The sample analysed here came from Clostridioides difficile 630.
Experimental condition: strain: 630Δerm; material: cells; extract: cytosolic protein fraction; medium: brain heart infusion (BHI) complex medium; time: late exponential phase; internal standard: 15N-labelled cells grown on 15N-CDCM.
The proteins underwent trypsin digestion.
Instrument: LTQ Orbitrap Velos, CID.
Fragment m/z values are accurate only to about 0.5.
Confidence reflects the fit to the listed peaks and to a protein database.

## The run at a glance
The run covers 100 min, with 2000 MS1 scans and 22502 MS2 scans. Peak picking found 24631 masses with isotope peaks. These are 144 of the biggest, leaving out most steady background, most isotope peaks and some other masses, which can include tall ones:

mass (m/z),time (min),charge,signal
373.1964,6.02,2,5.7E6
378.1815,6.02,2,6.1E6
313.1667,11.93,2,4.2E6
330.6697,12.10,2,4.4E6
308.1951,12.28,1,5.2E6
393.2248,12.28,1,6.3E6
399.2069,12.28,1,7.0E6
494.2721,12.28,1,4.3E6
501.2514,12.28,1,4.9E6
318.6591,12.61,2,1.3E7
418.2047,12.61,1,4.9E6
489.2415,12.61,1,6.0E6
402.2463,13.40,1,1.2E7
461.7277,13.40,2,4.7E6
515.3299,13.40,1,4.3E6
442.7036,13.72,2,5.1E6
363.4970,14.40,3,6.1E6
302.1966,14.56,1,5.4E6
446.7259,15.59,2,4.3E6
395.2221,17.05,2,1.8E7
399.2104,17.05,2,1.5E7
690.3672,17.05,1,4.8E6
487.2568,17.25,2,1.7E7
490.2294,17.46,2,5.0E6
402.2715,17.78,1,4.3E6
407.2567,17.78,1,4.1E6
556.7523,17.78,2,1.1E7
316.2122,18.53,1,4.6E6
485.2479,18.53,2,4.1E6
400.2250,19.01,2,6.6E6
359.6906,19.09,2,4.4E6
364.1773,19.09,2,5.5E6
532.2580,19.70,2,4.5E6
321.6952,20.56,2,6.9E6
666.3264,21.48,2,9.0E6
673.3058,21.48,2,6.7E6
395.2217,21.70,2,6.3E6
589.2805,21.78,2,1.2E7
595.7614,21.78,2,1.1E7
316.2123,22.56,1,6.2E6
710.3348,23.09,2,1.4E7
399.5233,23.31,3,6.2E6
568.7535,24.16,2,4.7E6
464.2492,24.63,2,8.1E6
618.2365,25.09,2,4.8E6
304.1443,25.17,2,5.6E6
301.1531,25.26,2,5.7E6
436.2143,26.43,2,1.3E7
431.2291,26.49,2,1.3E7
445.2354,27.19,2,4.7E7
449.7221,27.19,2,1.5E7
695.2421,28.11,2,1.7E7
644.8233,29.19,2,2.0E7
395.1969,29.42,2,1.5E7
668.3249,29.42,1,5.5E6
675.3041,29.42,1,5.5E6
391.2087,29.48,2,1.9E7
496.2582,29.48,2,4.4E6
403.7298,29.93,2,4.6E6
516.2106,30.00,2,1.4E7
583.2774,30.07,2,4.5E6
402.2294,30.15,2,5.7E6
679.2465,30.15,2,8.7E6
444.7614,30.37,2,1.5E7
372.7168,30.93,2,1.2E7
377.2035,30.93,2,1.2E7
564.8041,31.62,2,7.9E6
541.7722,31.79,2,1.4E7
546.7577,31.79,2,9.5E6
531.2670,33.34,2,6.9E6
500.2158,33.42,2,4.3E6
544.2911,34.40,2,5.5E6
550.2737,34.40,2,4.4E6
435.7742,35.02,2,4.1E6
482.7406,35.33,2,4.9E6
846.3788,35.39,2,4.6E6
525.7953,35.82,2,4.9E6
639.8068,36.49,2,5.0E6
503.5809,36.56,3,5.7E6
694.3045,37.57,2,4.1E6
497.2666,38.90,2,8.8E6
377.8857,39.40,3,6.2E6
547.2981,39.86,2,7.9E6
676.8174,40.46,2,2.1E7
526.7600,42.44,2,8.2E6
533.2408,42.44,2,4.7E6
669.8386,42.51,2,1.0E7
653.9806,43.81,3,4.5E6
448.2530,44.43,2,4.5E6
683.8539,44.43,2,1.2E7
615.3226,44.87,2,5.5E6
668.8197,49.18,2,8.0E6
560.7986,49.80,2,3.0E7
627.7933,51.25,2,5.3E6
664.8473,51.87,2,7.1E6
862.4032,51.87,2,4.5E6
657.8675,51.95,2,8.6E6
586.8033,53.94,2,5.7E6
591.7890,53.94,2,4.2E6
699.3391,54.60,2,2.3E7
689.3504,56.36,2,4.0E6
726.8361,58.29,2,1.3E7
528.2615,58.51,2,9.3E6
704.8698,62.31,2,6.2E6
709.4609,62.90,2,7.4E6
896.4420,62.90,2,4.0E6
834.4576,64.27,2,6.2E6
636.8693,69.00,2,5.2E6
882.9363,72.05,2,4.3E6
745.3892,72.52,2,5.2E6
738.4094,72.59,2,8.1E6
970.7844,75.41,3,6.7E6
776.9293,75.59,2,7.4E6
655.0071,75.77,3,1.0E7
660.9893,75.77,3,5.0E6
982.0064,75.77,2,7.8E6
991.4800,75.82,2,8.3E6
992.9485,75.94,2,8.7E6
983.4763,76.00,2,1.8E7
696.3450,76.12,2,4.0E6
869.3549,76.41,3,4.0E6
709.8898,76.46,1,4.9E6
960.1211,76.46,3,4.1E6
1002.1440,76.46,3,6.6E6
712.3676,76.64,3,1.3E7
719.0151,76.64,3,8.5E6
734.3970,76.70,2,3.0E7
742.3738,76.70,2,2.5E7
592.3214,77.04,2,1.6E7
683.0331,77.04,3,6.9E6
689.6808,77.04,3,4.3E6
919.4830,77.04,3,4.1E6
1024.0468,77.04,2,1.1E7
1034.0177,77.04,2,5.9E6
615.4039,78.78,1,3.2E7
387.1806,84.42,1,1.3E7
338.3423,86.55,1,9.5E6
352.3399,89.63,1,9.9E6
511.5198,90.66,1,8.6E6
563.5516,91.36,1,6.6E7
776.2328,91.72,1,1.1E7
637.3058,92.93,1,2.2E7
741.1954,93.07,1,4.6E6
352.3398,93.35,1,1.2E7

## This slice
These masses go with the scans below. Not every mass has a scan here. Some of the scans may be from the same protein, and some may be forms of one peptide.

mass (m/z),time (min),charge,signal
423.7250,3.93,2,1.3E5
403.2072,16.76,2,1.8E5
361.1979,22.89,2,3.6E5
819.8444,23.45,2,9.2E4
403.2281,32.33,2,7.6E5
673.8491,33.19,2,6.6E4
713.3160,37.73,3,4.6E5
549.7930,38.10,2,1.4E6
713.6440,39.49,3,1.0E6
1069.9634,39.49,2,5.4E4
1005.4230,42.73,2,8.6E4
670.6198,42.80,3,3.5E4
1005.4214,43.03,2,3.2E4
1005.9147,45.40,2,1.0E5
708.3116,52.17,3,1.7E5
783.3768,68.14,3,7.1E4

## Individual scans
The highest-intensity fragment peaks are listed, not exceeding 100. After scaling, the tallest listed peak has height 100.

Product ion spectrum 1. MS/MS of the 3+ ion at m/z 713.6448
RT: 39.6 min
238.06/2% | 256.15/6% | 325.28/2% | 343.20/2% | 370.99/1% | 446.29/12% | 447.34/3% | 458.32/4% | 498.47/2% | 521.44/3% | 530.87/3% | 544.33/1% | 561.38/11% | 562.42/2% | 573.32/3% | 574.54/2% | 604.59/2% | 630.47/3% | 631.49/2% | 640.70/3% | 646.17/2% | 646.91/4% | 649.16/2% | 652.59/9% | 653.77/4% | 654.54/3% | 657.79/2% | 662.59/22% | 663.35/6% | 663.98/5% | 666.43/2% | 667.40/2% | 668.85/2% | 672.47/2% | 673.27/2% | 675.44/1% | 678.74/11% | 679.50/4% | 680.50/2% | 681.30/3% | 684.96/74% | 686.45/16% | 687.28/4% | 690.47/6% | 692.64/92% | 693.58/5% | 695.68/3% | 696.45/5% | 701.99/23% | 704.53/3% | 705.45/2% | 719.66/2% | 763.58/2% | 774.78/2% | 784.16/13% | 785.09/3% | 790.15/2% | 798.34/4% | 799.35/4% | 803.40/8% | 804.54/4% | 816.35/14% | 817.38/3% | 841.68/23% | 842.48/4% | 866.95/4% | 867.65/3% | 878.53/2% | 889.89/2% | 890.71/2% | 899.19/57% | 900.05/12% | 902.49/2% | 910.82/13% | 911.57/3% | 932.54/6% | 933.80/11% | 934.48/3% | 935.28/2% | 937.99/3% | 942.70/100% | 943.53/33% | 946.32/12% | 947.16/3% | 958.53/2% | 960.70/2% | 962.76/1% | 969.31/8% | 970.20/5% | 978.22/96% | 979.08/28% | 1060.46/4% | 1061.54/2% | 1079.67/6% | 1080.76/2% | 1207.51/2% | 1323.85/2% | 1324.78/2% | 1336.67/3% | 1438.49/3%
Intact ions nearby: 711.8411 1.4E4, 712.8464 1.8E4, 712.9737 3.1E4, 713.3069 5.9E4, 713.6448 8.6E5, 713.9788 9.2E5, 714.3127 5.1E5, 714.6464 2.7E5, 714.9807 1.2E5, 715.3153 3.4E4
Proposed peptide: SPASDDENPM(+15.99)FELEN(+0.98)GNKK (85%); alternatively SPASDDENPM(+15.99)FELENGN(+0.98)KK (10%)
These differ only in where the modification sits.
Source protein: (R)-2-hydroxy-4-methylpentanoate CoA-transferase (hadA, Q5U921)
Fragment ions for the leading candidate: y(16)++ 942.70, y(17)++ 978.22, y(18)+++ 684.96, y(15)++ 899.19, y(14)++ 841.68, y(11)++ 662.59, b(8) 816.35, y(13)++ 784.16, y(4) 446.29, y(18)-H2O+++ 678.74, y(5) 561.38, y(17)+++ 652.59, y(7) 803.40, y(6) 690.47, y(8) 932.54, b(3) 256.15, y(9) 1079.67, b(10) 1060.46, y(7) isotope 804.54, b(8)-H2O 798.34, b(5) 458.32, b(8) isotope 817.38, b(10)++ 530.87, b(12) 1336.67, y(4) isotope 447.34, b(6) 573.32, b(11) 1207.51, y(6)-H2O 672.47, b(4) 343.20, y(9) isotope 1080.76, b(12)++ 668.85, y(5) isotope 562.42

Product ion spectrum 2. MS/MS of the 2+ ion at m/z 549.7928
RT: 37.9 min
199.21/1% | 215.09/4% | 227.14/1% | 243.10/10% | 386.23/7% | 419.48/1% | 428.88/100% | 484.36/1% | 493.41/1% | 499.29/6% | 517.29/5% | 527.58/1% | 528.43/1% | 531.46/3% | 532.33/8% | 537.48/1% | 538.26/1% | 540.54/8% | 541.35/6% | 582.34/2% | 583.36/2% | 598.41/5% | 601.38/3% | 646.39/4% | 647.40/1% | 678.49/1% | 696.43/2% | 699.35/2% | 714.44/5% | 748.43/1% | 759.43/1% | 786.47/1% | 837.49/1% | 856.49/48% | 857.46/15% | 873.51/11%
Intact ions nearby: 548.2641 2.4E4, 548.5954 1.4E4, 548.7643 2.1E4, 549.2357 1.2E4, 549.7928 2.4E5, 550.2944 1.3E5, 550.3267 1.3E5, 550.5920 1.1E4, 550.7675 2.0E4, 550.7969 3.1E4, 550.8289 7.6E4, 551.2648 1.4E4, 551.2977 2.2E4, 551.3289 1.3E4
Proposed peptide: IEPIEGDGIR (99%)
Source protein: (R)-2-hydroxy-4-methylpentanoate CoA-transferase (hadA, Q5U921)
Fragment ions: y(8)++ 428.88, y(8) 856.49, y(8) isotope 857.46, b(2) 243.10, p-H2O++ 540.54, y(5)-H2O 499.29, y(5) 517.29, a(2) 215.09, y(6) 646.39, b(5) 582.34, y(6) isotope 647.40

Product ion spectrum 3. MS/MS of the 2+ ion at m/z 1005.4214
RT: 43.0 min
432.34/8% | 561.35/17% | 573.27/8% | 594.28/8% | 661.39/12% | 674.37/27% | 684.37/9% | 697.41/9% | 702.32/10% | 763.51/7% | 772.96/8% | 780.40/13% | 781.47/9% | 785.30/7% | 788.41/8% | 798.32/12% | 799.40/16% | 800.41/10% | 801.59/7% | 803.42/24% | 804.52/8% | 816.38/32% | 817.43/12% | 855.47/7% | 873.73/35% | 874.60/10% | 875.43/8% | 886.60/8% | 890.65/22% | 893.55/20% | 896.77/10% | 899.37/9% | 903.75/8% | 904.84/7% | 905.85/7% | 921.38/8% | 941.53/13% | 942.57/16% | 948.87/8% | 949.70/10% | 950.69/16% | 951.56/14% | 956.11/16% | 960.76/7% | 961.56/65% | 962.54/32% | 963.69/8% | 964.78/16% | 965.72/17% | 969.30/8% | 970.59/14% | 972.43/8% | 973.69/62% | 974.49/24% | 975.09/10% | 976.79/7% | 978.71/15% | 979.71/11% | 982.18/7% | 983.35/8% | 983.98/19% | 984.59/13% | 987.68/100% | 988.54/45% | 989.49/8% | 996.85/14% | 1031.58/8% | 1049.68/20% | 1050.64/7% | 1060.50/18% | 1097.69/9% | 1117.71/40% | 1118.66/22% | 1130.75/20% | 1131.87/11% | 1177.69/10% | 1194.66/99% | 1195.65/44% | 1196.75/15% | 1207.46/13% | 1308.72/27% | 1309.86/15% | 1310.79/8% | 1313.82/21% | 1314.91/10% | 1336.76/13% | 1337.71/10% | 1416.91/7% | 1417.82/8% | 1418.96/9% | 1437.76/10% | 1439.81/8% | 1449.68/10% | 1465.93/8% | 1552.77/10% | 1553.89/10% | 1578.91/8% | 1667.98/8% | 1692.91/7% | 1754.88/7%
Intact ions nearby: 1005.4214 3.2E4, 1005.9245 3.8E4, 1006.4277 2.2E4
Against scan 1, this peptide measures about 129.08 Da lighter. Shared peaks include that scan's b(6), b(8), b(10) and b(11). Shifted by that mass: scan 1's y(5) to 432.34 (y(4) here), y(6) to 561.35 (y(5) here), y(7) to 674.37 (y(6) here), y(8) to 803.42 (y(7) here).
Proposed peptide: SPASDDENPM(+15.99)FELENGNK (99%)
Source protein: (R)-2-hydroxy-4-methylpentanoate CoA-transferase (hadA, Q5U921)
Fragment ions: y(10) 1194.66, y(10) isotope 1195.65, b(8) 816.38, y(6) 674.37, y(11) 1308.72, y(7) 803.42, b(10) 1060.50, y(5) 561.35, b(8)-NH3 799.40, y(11) isotope 1309.86, b(11) 1207.46, b(8)-H2O 798.32, b(8) isotope 817.43, b(13) 1449.68, y(13) 1552.77, b(7) 702.32, b(8)-NH3 isotope 800.41, y(13) isotope 1553.89, y(12) 1437.76, b(7)-H2O 684.37, y(9) 1097.69, y(4) 432.34, y(7) isotope 804.52, b(6) 573.27, a(8) 788.41, b(15) 1692.91, y(15) 1754.88

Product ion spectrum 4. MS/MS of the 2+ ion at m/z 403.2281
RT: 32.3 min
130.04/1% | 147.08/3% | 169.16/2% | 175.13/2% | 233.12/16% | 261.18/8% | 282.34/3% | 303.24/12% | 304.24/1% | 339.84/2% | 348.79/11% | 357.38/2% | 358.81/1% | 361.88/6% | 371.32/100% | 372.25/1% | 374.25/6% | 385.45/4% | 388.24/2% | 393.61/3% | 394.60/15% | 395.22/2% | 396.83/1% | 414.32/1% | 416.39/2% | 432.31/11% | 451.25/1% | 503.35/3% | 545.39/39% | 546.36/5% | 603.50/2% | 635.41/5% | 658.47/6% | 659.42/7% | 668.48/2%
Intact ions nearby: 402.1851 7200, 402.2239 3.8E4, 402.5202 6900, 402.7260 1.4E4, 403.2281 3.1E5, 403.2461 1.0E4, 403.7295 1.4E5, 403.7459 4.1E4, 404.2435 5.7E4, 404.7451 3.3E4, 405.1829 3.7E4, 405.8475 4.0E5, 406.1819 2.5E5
Proposed peptide: M(+15.99)LLEGVK (99%)
Source protein: (R)-2-hydroxy-4-methylpentanoate CoA-transferase (hadA, Q5U921)
Fragment ions: y(5) 545.39, a(2) 233.12, p-H2O++ 394.60, y(3) 303.24, y(4) 432.31, b(2) 261.18, b(6) 659.42, b(3) 374.25, y(6) 658.47, y(5) isotope 546.36, y(1) 147.08, b(4) 503.35

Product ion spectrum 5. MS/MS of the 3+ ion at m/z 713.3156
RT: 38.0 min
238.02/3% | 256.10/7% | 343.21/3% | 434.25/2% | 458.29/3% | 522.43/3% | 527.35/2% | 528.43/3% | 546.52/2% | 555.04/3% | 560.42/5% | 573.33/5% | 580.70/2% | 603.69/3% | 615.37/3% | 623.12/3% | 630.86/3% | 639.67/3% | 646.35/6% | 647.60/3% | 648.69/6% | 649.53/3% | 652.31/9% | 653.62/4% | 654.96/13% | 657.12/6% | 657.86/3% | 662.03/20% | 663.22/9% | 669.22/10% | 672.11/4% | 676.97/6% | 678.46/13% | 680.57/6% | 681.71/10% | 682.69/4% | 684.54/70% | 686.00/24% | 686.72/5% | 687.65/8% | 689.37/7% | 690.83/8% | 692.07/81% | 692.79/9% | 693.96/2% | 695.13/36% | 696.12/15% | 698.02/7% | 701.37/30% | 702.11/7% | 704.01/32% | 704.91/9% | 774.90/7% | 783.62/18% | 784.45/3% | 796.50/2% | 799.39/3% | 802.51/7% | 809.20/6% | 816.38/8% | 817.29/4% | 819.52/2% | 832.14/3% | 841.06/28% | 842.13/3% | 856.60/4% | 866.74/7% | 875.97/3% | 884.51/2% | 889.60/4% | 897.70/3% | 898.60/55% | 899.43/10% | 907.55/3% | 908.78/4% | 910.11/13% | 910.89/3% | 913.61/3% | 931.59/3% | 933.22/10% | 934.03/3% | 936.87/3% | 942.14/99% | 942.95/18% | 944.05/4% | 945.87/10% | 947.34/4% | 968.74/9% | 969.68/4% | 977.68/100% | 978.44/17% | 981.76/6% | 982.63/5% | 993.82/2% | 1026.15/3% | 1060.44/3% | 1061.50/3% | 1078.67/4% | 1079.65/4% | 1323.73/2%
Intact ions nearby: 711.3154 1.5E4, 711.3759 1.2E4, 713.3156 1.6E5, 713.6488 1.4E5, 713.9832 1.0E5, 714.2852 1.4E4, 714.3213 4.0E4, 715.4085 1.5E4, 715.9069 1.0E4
Against scan 1, the neutral mass is about 0.99 Da lighter. Shared peaks include that scan's b(4), b(5), b(6), b(8), b(10), b(12)++, y(17)+++ and y(18)+++.
Proposed peptide: SPASDDENPM(+15.99)FELENGNKK (99%)
Source protein: (R)-2-hydroxy-4-methylpentanoate CoA-transferase (hadA, Q5U921)
Fragment ions: y(17)++ 977.68, y(16)++ 942.14, y(18)+++ 684.54, y(15)++ 898.60, y(14)++ 841.06, y(11)++ 662.03, y(13)++ 783.62, y(18)-H2O+++ 678.46, y(16)-H2O++ or y(16)-NH3++ 933.22, b(12)++ 669.22, y(17)+++ 652.31, y(17)-H2O++ or y(17)-NH3++ 968.74, b(8) 816.38, b(7) 702.11, y(7) 802.51, y(6) 689.37, b(3) 256.10, b(6) 573.33, y(5) 560.42, y(9) 1078.67, b(8) isotope 817.29, b(5) 458.29, y(8) 931.59, b(10) 1060.44, y(18)++ 1026.15, b(4) 343.21, b(10) isotope 1061.50

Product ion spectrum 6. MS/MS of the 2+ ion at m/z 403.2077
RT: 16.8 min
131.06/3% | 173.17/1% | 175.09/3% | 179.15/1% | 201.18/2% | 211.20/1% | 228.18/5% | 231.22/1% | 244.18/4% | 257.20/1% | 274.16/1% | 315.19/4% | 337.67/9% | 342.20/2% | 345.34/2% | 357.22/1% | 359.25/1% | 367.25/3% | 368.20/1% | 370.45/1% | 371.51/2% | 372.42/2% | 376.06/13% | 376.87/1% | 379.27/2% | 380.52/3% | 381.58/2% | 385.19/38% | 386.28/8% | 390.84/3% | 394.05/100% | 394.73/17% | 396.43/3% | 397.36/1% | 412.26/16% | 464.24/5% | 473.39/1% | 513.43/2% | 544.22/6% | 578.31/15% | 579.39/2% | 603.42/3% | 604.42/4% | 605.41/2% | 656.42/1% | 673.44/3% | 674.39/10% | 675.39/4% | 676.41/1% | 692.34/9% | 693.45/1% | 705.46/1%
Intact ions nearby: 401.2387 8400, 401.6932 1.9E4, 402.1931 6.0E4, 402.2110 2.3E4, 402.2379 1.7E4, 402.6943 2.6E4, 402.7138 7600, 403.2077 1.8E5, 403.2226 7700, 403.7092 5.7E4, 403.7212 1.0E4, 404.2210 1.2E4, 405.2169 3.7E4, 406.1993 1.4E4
Proposed peptide: EYTPAPK (99%)
Source protein: (R)-2-hydroxy-4-methylpentanoate CoA-transferase (hadA, Q5U921)
Fragment ions: y(4) 412.26, b(3)-H2O 376.06, b(5)-H2O 544.22, y(2) 244.18, y(3) 315.19, b(3)-H2O isotope 376.87

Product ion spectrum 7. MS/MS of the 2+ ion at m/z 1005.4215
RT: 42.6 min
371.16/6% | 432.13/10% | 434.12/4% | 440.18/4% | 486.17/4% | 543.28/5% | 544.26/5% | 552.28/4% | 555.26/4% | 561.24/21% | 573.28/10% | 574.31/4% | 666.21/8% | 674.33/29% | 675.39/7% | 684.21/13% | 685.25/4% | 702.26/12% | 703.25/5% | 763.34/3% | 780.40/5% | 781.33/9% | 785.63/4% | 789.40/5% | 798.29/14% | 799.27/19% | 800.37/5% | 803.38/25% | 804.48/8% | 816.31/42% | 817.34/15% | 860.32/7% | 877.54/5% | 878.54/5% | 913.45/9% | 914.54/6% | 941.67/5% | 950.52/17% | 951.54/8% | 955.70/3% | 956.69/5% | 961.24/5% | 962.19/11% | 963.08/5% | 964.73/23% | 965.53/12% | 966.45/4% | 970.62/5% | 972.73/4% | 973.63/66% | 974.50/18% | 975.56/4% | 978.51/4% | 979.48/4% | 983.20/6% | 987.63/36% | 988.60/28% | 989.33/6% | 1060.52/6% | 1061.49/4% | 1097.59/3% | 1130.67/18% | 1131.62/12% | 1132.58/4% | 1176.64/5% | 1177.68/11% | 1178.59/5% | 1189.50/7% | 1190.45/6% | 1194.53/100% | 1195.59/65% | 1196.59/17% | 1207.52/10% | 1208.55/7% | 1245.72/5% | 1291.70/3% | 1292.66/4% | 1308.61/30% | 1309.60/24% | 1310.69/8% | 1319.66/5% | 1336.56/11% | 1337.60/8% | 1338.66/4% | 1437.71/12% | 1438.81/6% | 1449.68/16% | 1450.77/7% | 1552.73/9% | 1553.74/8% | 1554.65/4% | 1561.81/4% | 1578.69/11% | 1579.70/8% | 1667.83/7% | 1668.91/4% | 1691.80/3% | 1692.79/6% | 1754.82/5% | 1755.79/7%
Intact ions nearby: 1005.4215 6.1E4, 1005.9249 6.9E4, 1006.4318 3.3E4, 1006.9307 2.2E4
Same precursor as scan 3 and at about the same time. The peaks in common include that scan's y(6), y(7), y(9), y(10), y(11), y(12), y(13) and y(15).
Proposed peptide: SPASDDENPM(+15.99)FELENGNK (99%)
Source protein: (R)-2-hydroxy-4-methylpentanoate CoA-transferase (hadA, Q5U921)
Fragment ions: y(10) 1194.53, y(10) isotope 1195.59, b(8) 816.31, y(11) 1308.61, y(6) 674.33, y(7) 803.38, y(11) isotope 1309.60, y(5) 561.24, b(8)-NH3 799.27, y(8) 950.52, b(13) 1449.68, b(8) isotope 817.34, b(8)-H2O 798.29, b(7)-H2O 684.21, y(12) 1437.71, b(7) 702.26, b(14) 1578.69, y(17)++ 962.19, b(12) 1336.56, b(11) 1207.52, y(4) 432.13, b(6) 573.28, b(9) or y(16)++ 913.45, y(13) 1552.73, b(12) isotope 1337.60, y(13) isotope 1553.74, b(14) isotope 1579.70, y(8) isotope 951.54, y(7) isotope 804.48, y(14) 1667.83, b(11) isotope 1208.55, y(6) isotope 675.39, b(13) isotope 1450.77, y(15) isotope 1755.79, b(11)-H2O 1189.50, b(15) 1692.79, b(10) 1060.52, y(12) isotope 1438.81, b(8)-NH3 isotope 800.37, y(15) 1754.82, b(7) isotope 703.25, y(5)-NH3 544.26, y(5)-H2O 543.28, b(10) isotope 1061.49, b(6)-H2O 555.26, b(6) isotope 574.31, y(14) isotope 1668.91, b(5)-H2O 440.18, y(9) 1097.59

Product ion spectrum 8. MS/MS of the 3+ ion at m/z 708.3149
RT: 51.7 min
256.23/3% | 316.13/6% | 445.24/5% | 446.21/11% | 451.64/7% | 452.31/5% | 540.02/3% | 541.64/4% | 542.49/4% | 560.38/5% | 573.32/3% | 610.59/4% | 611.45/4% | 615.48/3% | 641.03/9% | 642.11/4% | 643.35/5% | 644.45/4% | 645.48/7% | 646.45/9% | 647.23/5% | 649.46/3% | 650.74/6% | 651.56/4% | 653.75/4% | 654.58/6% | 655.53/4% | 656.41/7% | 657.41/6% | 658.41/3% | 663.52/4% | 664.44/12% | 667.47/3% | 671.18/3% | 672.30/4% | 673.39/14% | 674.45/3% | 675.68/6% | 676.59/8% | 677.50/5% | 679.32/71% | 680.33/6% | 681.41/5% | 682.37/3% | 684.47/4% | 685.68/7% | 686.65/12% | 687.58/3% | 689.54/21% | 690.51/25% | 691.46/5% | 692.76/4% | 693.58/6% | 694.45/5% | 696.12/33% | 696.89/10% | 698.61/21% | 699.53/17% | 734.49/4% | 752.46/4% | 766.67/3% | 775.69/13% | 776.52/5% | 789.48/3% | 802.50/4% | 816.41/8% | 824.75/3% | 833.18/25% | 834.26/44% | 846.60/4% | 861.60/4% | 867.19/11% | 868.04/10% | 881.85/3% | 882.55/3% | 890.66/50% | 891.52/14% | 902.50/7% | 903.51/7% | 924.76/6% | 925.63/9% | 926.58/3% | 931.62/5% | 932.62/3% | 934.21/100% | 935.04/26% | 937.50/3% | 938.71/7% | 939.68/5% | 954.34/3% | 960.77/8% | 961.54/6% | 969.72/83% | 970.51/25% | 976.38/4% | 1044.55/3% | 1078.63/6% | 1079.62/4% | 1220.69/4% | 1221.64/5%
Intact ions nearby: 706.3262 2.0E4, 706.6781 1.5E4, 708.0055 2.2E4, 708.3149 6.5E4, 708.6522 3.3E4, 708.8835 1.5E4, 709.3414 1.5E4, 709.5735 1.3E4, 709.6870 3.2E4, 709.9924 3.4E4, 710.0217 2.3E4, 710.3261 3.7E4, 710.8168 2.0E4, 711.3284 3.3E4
Proposed peptide: SPASDDEN(+0.98)PMFELENGNKK (45%); alternatively SPASDDENPMFELENGNKK via the M+1 peak (25%); alternatively SPASDDENPMFELEN(+0.98)GNKK (10%)
Source protein: (R)-2-hydroxy-4-methylpentanoate CoA-transferase (hadA, Q5U921), if the peptide is right
Fragment ions for the leading candidate: y(16)++ 934.21, y(17)++ 969.72, y(18)+++ 679.32, y(15)++ 890.66, y(14)++ 833.18, y(6) 689.54, y(13)++ 775.69, y(4) 446.21, y(9) 1078.63, y(5) 560.38, y(8) 931.62, y(9) isotope 1079.62, y(7) 802.50, b(6) 573.32, b(3) 256.23, y(8) isotope 932.62

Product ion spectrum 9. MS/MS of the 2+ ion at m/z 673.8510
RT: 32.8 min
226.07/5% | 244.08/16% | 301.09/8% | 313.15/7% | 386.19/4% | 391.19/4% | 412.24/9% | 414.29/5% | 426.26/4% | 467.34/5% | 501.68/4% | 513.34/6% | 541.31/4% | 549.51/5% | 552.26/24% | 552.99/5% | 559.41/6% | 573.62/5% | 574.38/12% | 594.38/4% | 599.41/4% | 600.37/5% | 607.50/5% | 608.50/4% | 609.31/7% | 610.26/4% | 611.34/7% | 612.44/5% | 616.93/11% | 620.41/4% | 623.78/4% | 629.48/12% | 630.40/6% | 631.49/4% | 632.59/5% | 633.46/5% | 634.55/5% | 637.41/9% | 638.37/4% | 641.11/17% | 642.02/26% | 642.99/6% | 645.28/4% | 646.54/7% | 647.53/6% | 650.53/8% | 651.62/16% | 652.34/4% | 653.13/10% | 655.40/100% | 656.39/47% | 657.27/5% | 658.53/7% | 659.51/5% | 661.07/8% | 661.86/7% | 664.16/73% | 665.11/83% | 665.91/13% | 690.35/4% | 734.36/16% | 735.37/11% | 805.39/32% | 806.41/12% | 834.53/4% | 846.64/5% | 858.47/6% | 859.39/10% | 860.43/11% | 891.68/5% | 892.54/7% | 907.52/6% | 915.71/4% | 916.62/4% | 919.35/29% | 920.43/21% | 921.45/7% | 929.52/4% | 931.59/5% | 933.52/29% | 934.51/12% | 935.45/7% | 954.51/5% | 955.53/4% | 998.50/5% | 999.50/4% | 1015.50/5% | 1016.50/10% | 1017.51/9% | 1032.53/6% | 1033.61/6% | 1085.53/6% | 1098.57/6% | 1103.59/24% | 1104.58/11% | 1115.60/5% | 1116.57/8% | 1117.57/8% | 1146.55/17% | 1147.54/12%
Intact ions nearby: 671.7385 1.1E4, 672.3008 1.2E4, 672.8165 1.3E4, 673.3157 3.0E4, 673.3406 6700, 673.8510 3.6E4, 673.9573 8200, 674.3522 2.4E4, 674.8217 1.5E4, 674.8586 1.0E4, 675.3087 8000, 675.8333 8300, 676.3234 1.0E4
Proposed peptide: NEGIKEYTPAPK (99%)
Source protein: (R)-2-hydroxy-4-methylpentanoate CoA-transferase (hadA, Q5U921)
Fragment ions: p-H2O++ 665.11, y(7) 805.39, y(8) 933.52, y(10) 1103.59, y(10)++ or b(10)++ 552.26, b(2) or y(2) 244.08, y(7) isotope 806.41, y(8) isotope 934.51, y(11)++ 616.93, y(10) isotope 1104.58, y(4) 412.24, b(3) 301.09, b(8) 935.45, b(9) 1032.53, y(5) 513.34, b(4) 414.29, b(9)-NH3 1015.50, a(4) 386.19, b(7) 834.53

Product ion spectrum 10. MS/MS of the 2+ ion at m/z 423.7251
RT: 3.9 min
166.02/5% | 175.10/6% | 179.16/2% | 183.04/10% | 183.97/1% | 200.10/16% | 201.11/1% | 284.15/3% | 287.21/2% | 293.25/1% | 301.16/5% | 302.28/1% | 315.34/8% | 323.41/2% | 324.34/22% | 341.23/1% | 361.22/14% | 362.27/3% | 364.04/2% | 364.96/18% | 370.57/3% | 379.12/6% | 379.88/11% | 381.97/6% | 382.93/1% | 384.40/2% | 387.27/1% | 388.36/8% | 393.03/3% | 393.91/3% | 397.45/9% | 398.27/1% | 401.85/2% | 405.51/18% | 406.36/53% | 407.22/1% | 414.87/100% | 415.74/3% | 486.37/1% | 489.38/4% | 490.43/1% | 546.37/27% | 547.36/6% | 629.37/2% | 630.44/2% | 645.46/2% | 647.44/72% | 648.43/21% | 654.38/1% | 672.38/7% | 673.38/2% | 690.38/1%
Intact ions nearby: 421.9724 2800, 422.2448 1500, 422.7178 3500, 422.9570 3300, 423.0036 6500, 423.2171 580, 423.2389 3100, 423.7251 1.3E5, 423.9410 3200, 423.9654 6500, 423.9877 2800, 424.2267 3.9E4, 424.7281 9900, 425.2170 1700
Proposed peptide: AQTGKGER (99%)
Source protein: (R)-2-hydroxy-4-methylpentanoate CoA-transferase (hadA, Q5U921)
Fragment ions: p-H2O++ 414.87, y(6) 647.44, y(5) 546.37, y(6)++ 324.34, y(6) isotope 648.43, b(2) 200.10, y(3) 361.22, b(2)-NH3 183.04, y(7)++ 388.36, b(7) 672.38, y(1) 175.10, y(5) isotope 547.36, b(3) 301.16, y(4) 489.38, b(3)-NH3 284.15, y(3) isotope 362.27, y(6)-H2O 629.37, b(7) isotope 673.38, y(4) isotope 490.43

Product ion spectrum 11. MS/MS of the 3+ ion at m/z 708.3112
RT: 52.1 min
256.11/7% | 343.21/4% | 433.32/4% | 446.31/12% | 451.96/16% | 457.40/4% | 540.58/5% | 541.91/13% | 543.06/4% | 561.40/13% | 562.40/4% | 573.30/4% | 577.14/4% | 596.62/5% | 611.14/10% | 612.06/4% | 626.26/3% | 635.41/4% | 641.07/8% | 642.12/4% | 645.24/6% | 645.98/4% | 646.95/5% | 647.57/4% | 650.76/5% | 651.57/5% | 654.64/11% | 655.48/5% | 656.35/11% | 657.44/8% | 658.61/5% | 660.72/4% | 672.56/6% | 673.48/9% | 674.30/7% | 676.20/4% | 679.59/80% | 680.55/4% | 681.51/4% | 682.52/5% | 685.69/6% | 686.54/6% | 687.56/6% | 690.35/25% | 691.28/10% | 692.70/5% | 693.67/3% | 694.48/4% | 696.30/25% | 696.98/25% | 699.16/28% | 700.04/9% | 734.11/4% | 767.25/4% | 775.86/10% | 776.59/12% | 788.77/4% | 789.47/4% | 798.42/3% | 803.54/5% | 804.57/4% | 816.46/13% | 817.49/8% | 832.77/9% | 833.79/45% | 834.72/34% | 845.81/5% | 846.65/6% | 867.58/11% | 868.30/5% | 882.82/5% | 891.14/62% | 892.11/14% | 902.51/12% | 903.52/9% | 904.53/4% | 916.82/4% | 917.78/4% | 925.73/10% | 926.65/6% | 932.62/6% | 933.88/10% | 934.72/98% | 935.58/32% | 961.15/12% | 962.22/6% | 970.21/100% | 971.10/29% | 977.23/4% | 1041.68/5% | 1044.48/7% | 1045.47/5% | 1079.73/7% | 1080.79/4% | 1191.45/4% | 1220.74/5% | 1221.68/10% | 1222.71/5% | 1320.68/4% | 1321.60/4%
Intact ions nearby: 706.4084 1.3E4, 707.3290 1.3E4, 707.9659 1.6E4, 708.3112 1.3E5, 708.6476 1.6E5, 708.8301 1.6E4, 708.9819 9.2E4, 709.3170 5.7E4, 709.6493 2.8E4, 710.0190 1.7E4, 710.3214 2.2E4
Compared with scan 1, this peptide measures about 16.00 Da lighter. Recurring here: that scan's b(6), b(8), y(4), y(5), y(6), y(7), y(8) and y(9). Moved by the same mass, divided by the ion's charge: that scan's b(10) to 1044.48, b(11) to 1191.45, b(12) to 1320.68, y(11)++ to 654.64, y(13)++ to 775.86.
Proposed peptide: SPASDDENPMFELEN(+0.98)GNKK (95%)
Source protein: (R)-2-hydroxy-4-methylpentanoate CoA-transferase (hadA, Q5U921)
Fragment ions: y(17)++ 970.21, y(16)++ 934.72, y(18)+++ 679.59, y(15)++ 891.14, y(14)++ 833.79, y(6) 690.35, b(8) 816.46, y(5) 561.40, y(4) 446.31, y(17)-H2O++ 961.15, y(11)++ 654.64, y(6) isotope 691.28, y(13)++ 775.86, y(6)-NH3 or y(18)-H2O+++ 673.48, b(8) isotope 817.49, b(10) 1044.48, y(9) 1079.73, b(3) 256.11, y(8) 932.62, y(7) 803.54, b(10) isotope 1045.47, y(5) isotope 562.40, b(6) 573.30, b(4) 343.21, b(12) 1320.68, y(9) isotope 1080.79, b(11) 1191.45

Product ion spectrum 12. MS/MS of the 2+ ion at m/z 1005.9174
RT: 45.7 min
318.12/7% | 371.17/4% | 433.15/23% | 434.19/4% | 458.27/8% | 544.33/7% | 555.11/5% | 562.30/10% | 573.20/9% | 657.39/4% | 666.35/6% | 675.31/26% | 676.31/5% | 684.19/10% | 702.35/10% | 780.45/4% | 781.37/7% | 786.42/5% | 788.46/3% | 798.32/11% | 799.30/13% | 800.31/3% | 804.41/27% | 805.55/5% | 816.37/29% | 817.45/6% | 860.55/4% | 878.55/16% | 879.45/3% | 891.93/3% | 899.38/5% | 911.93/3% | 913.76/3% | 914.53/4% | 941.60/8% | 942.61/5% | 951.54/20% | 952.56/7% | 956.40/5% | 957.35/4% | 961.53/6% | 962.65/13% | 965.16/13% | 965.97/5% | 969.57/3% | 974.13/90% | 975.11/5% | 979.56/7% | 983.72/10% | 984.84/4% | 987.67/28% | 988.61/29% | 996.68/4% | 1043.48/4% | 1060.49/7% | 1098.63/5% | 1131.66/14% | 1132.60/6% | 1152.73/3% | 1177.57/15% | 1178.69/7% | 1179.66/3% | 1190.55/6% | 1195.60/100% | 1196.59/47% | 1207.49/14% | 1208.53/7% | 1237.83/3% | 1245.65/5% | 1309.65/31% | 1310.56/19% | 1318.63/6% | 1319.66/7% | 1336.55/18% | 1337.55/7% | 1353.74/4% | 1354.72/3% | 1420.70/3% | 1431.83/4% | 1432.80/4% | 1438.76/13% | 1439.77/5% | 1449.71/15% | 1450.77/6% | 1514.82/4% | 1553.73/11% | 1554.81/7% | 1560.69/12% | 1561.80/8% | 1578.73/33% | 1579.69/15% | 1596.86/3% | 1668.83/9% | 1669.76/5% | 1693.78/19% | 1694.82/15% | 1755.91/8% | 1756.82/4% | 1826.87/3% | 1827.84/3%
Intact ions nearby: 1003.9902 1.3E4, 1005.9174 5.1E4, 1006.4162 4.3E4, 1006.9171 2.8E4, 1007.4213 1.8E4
Relative to scan 7, the neutral mass is about 0.99 Da heavier. The peaks in common include scan 7's b(7), b(8), b(10), b(11), b(12), b(13), b(14) and y(17)++.
Proposed peptide: SPASDDENPM(+15.99)FELEN(+0.98)GNK (95%)
Source protein: (R)-2-hydroxy-4-methylpentanoate CoA-transferase (hadA, Q5U921)
Fragment ions: y(10) 1195.60, y(10) isotope 1196.59, b(14) 1578.73, y(11) 1309.65, b(8) 816.37, y(7) 804.41, y(6) 675.31, y(4) 433.15, y(8) 951.54, y(11) isotope 1310.56, b(15) 1693.78, b(12) 1336.55, y(15)++ 878.55, b(15) isotope 1694.82, y(10)-H2O 1177.57, b(14) isotope 1579.69, b(13) 1449.71, b(11) 1207.49, b(8)-NH3 799.30, y(12) 1438.76, y(17)++ 962.65, b(14)-H2O 1560.69, y(13) 1553.73, b(8)-H2O 798.32, b(7) 702.35, y(5) 562.30, b(7)-H2O 684.19, y(14) 1668.83, b(6) 573.20, b(5) 458.27, y(15) 1755.91, y(3) 318.12, b(10) 1060.49, b(11) isotope 1208.53, y(10)-H2O isotope 1178.69, y(5)-H2O 544.33, b(12) isotope 1337.55, y(8) isotope 952.56, y(13) isotope 1554.81, b(8) isotope 817.45, b(13) isotope 1450.77, b(11)-NH3 1190.55, b(12)-H2O 1318.63, y(7)-H2O 786.42, y(7) isotope 805.55, y(6) isotope 676.31, y(14) isotope 1669.76, y(12) isotope 1439.77, y(9) 1098.63, y(15) isotope 1756.82, y(6)-H2O 657.39, b(10)-NH3 1043.48, y(4) isotope 434.19, b(8)-NH3 isotope 800.31, y(16) 1826.87, a(8) 788.46, y(16) isotope 1827.84, y(12)-H2O 1420.70

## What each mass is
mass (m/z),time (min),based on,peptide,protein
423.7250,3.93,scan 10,AQTGKGER,hadA
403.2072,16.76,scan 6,EYTPAPK,hadA
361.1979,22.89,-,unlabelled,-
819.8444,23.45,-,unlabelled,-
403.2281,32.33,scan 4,M(+15.99)LLEGVK,hadA
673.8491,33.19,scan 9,NEGIKEYTPAPK,hadA
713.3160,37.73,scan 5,SPASDDENPM(+15.99)FELENGNKK,hadA
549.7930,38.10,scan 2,IEPIEGDGIR,hadA
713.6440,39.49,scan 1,SPASDDENPM(+15.99)FELEN(+0.98)GNKK (site uncertain),hadA
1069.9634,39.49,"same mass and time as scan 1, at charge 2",SPASDDENPM(+15.99)FELEN(+0.98)GNKK (site uncertain),hadA
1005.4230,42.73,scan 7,SPASDDENPM(+15.99)FELENGNK,hadA
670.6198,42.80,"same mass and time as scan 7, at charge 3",SPASDDENPM(+15.99)FELENGNK,hadA
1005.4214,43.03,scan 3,SPASDDENPM(+15.99)FELENGNK,hadA
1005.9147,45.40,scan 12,SPASDDENPM(+15.99)FELEN(+0.98)GNK,hadA
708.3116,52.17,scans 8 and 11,SPASDDENPMFELEN(+0.98)GNKK,hadA
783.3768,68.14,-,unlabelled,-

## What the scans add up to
- Scans 1, 2, 3, 4, 5, 6, 7, 9, 10, 11 and 12: 7 peptides of (R)-2-hydroxy-4-methylpentanoate CoA-transferase (hadA, Q5U921). These scans cover residues 1-7, 34-43, 51-69, 190-197 and 358-369 of its 399 residues. Scan 8 may belong here too.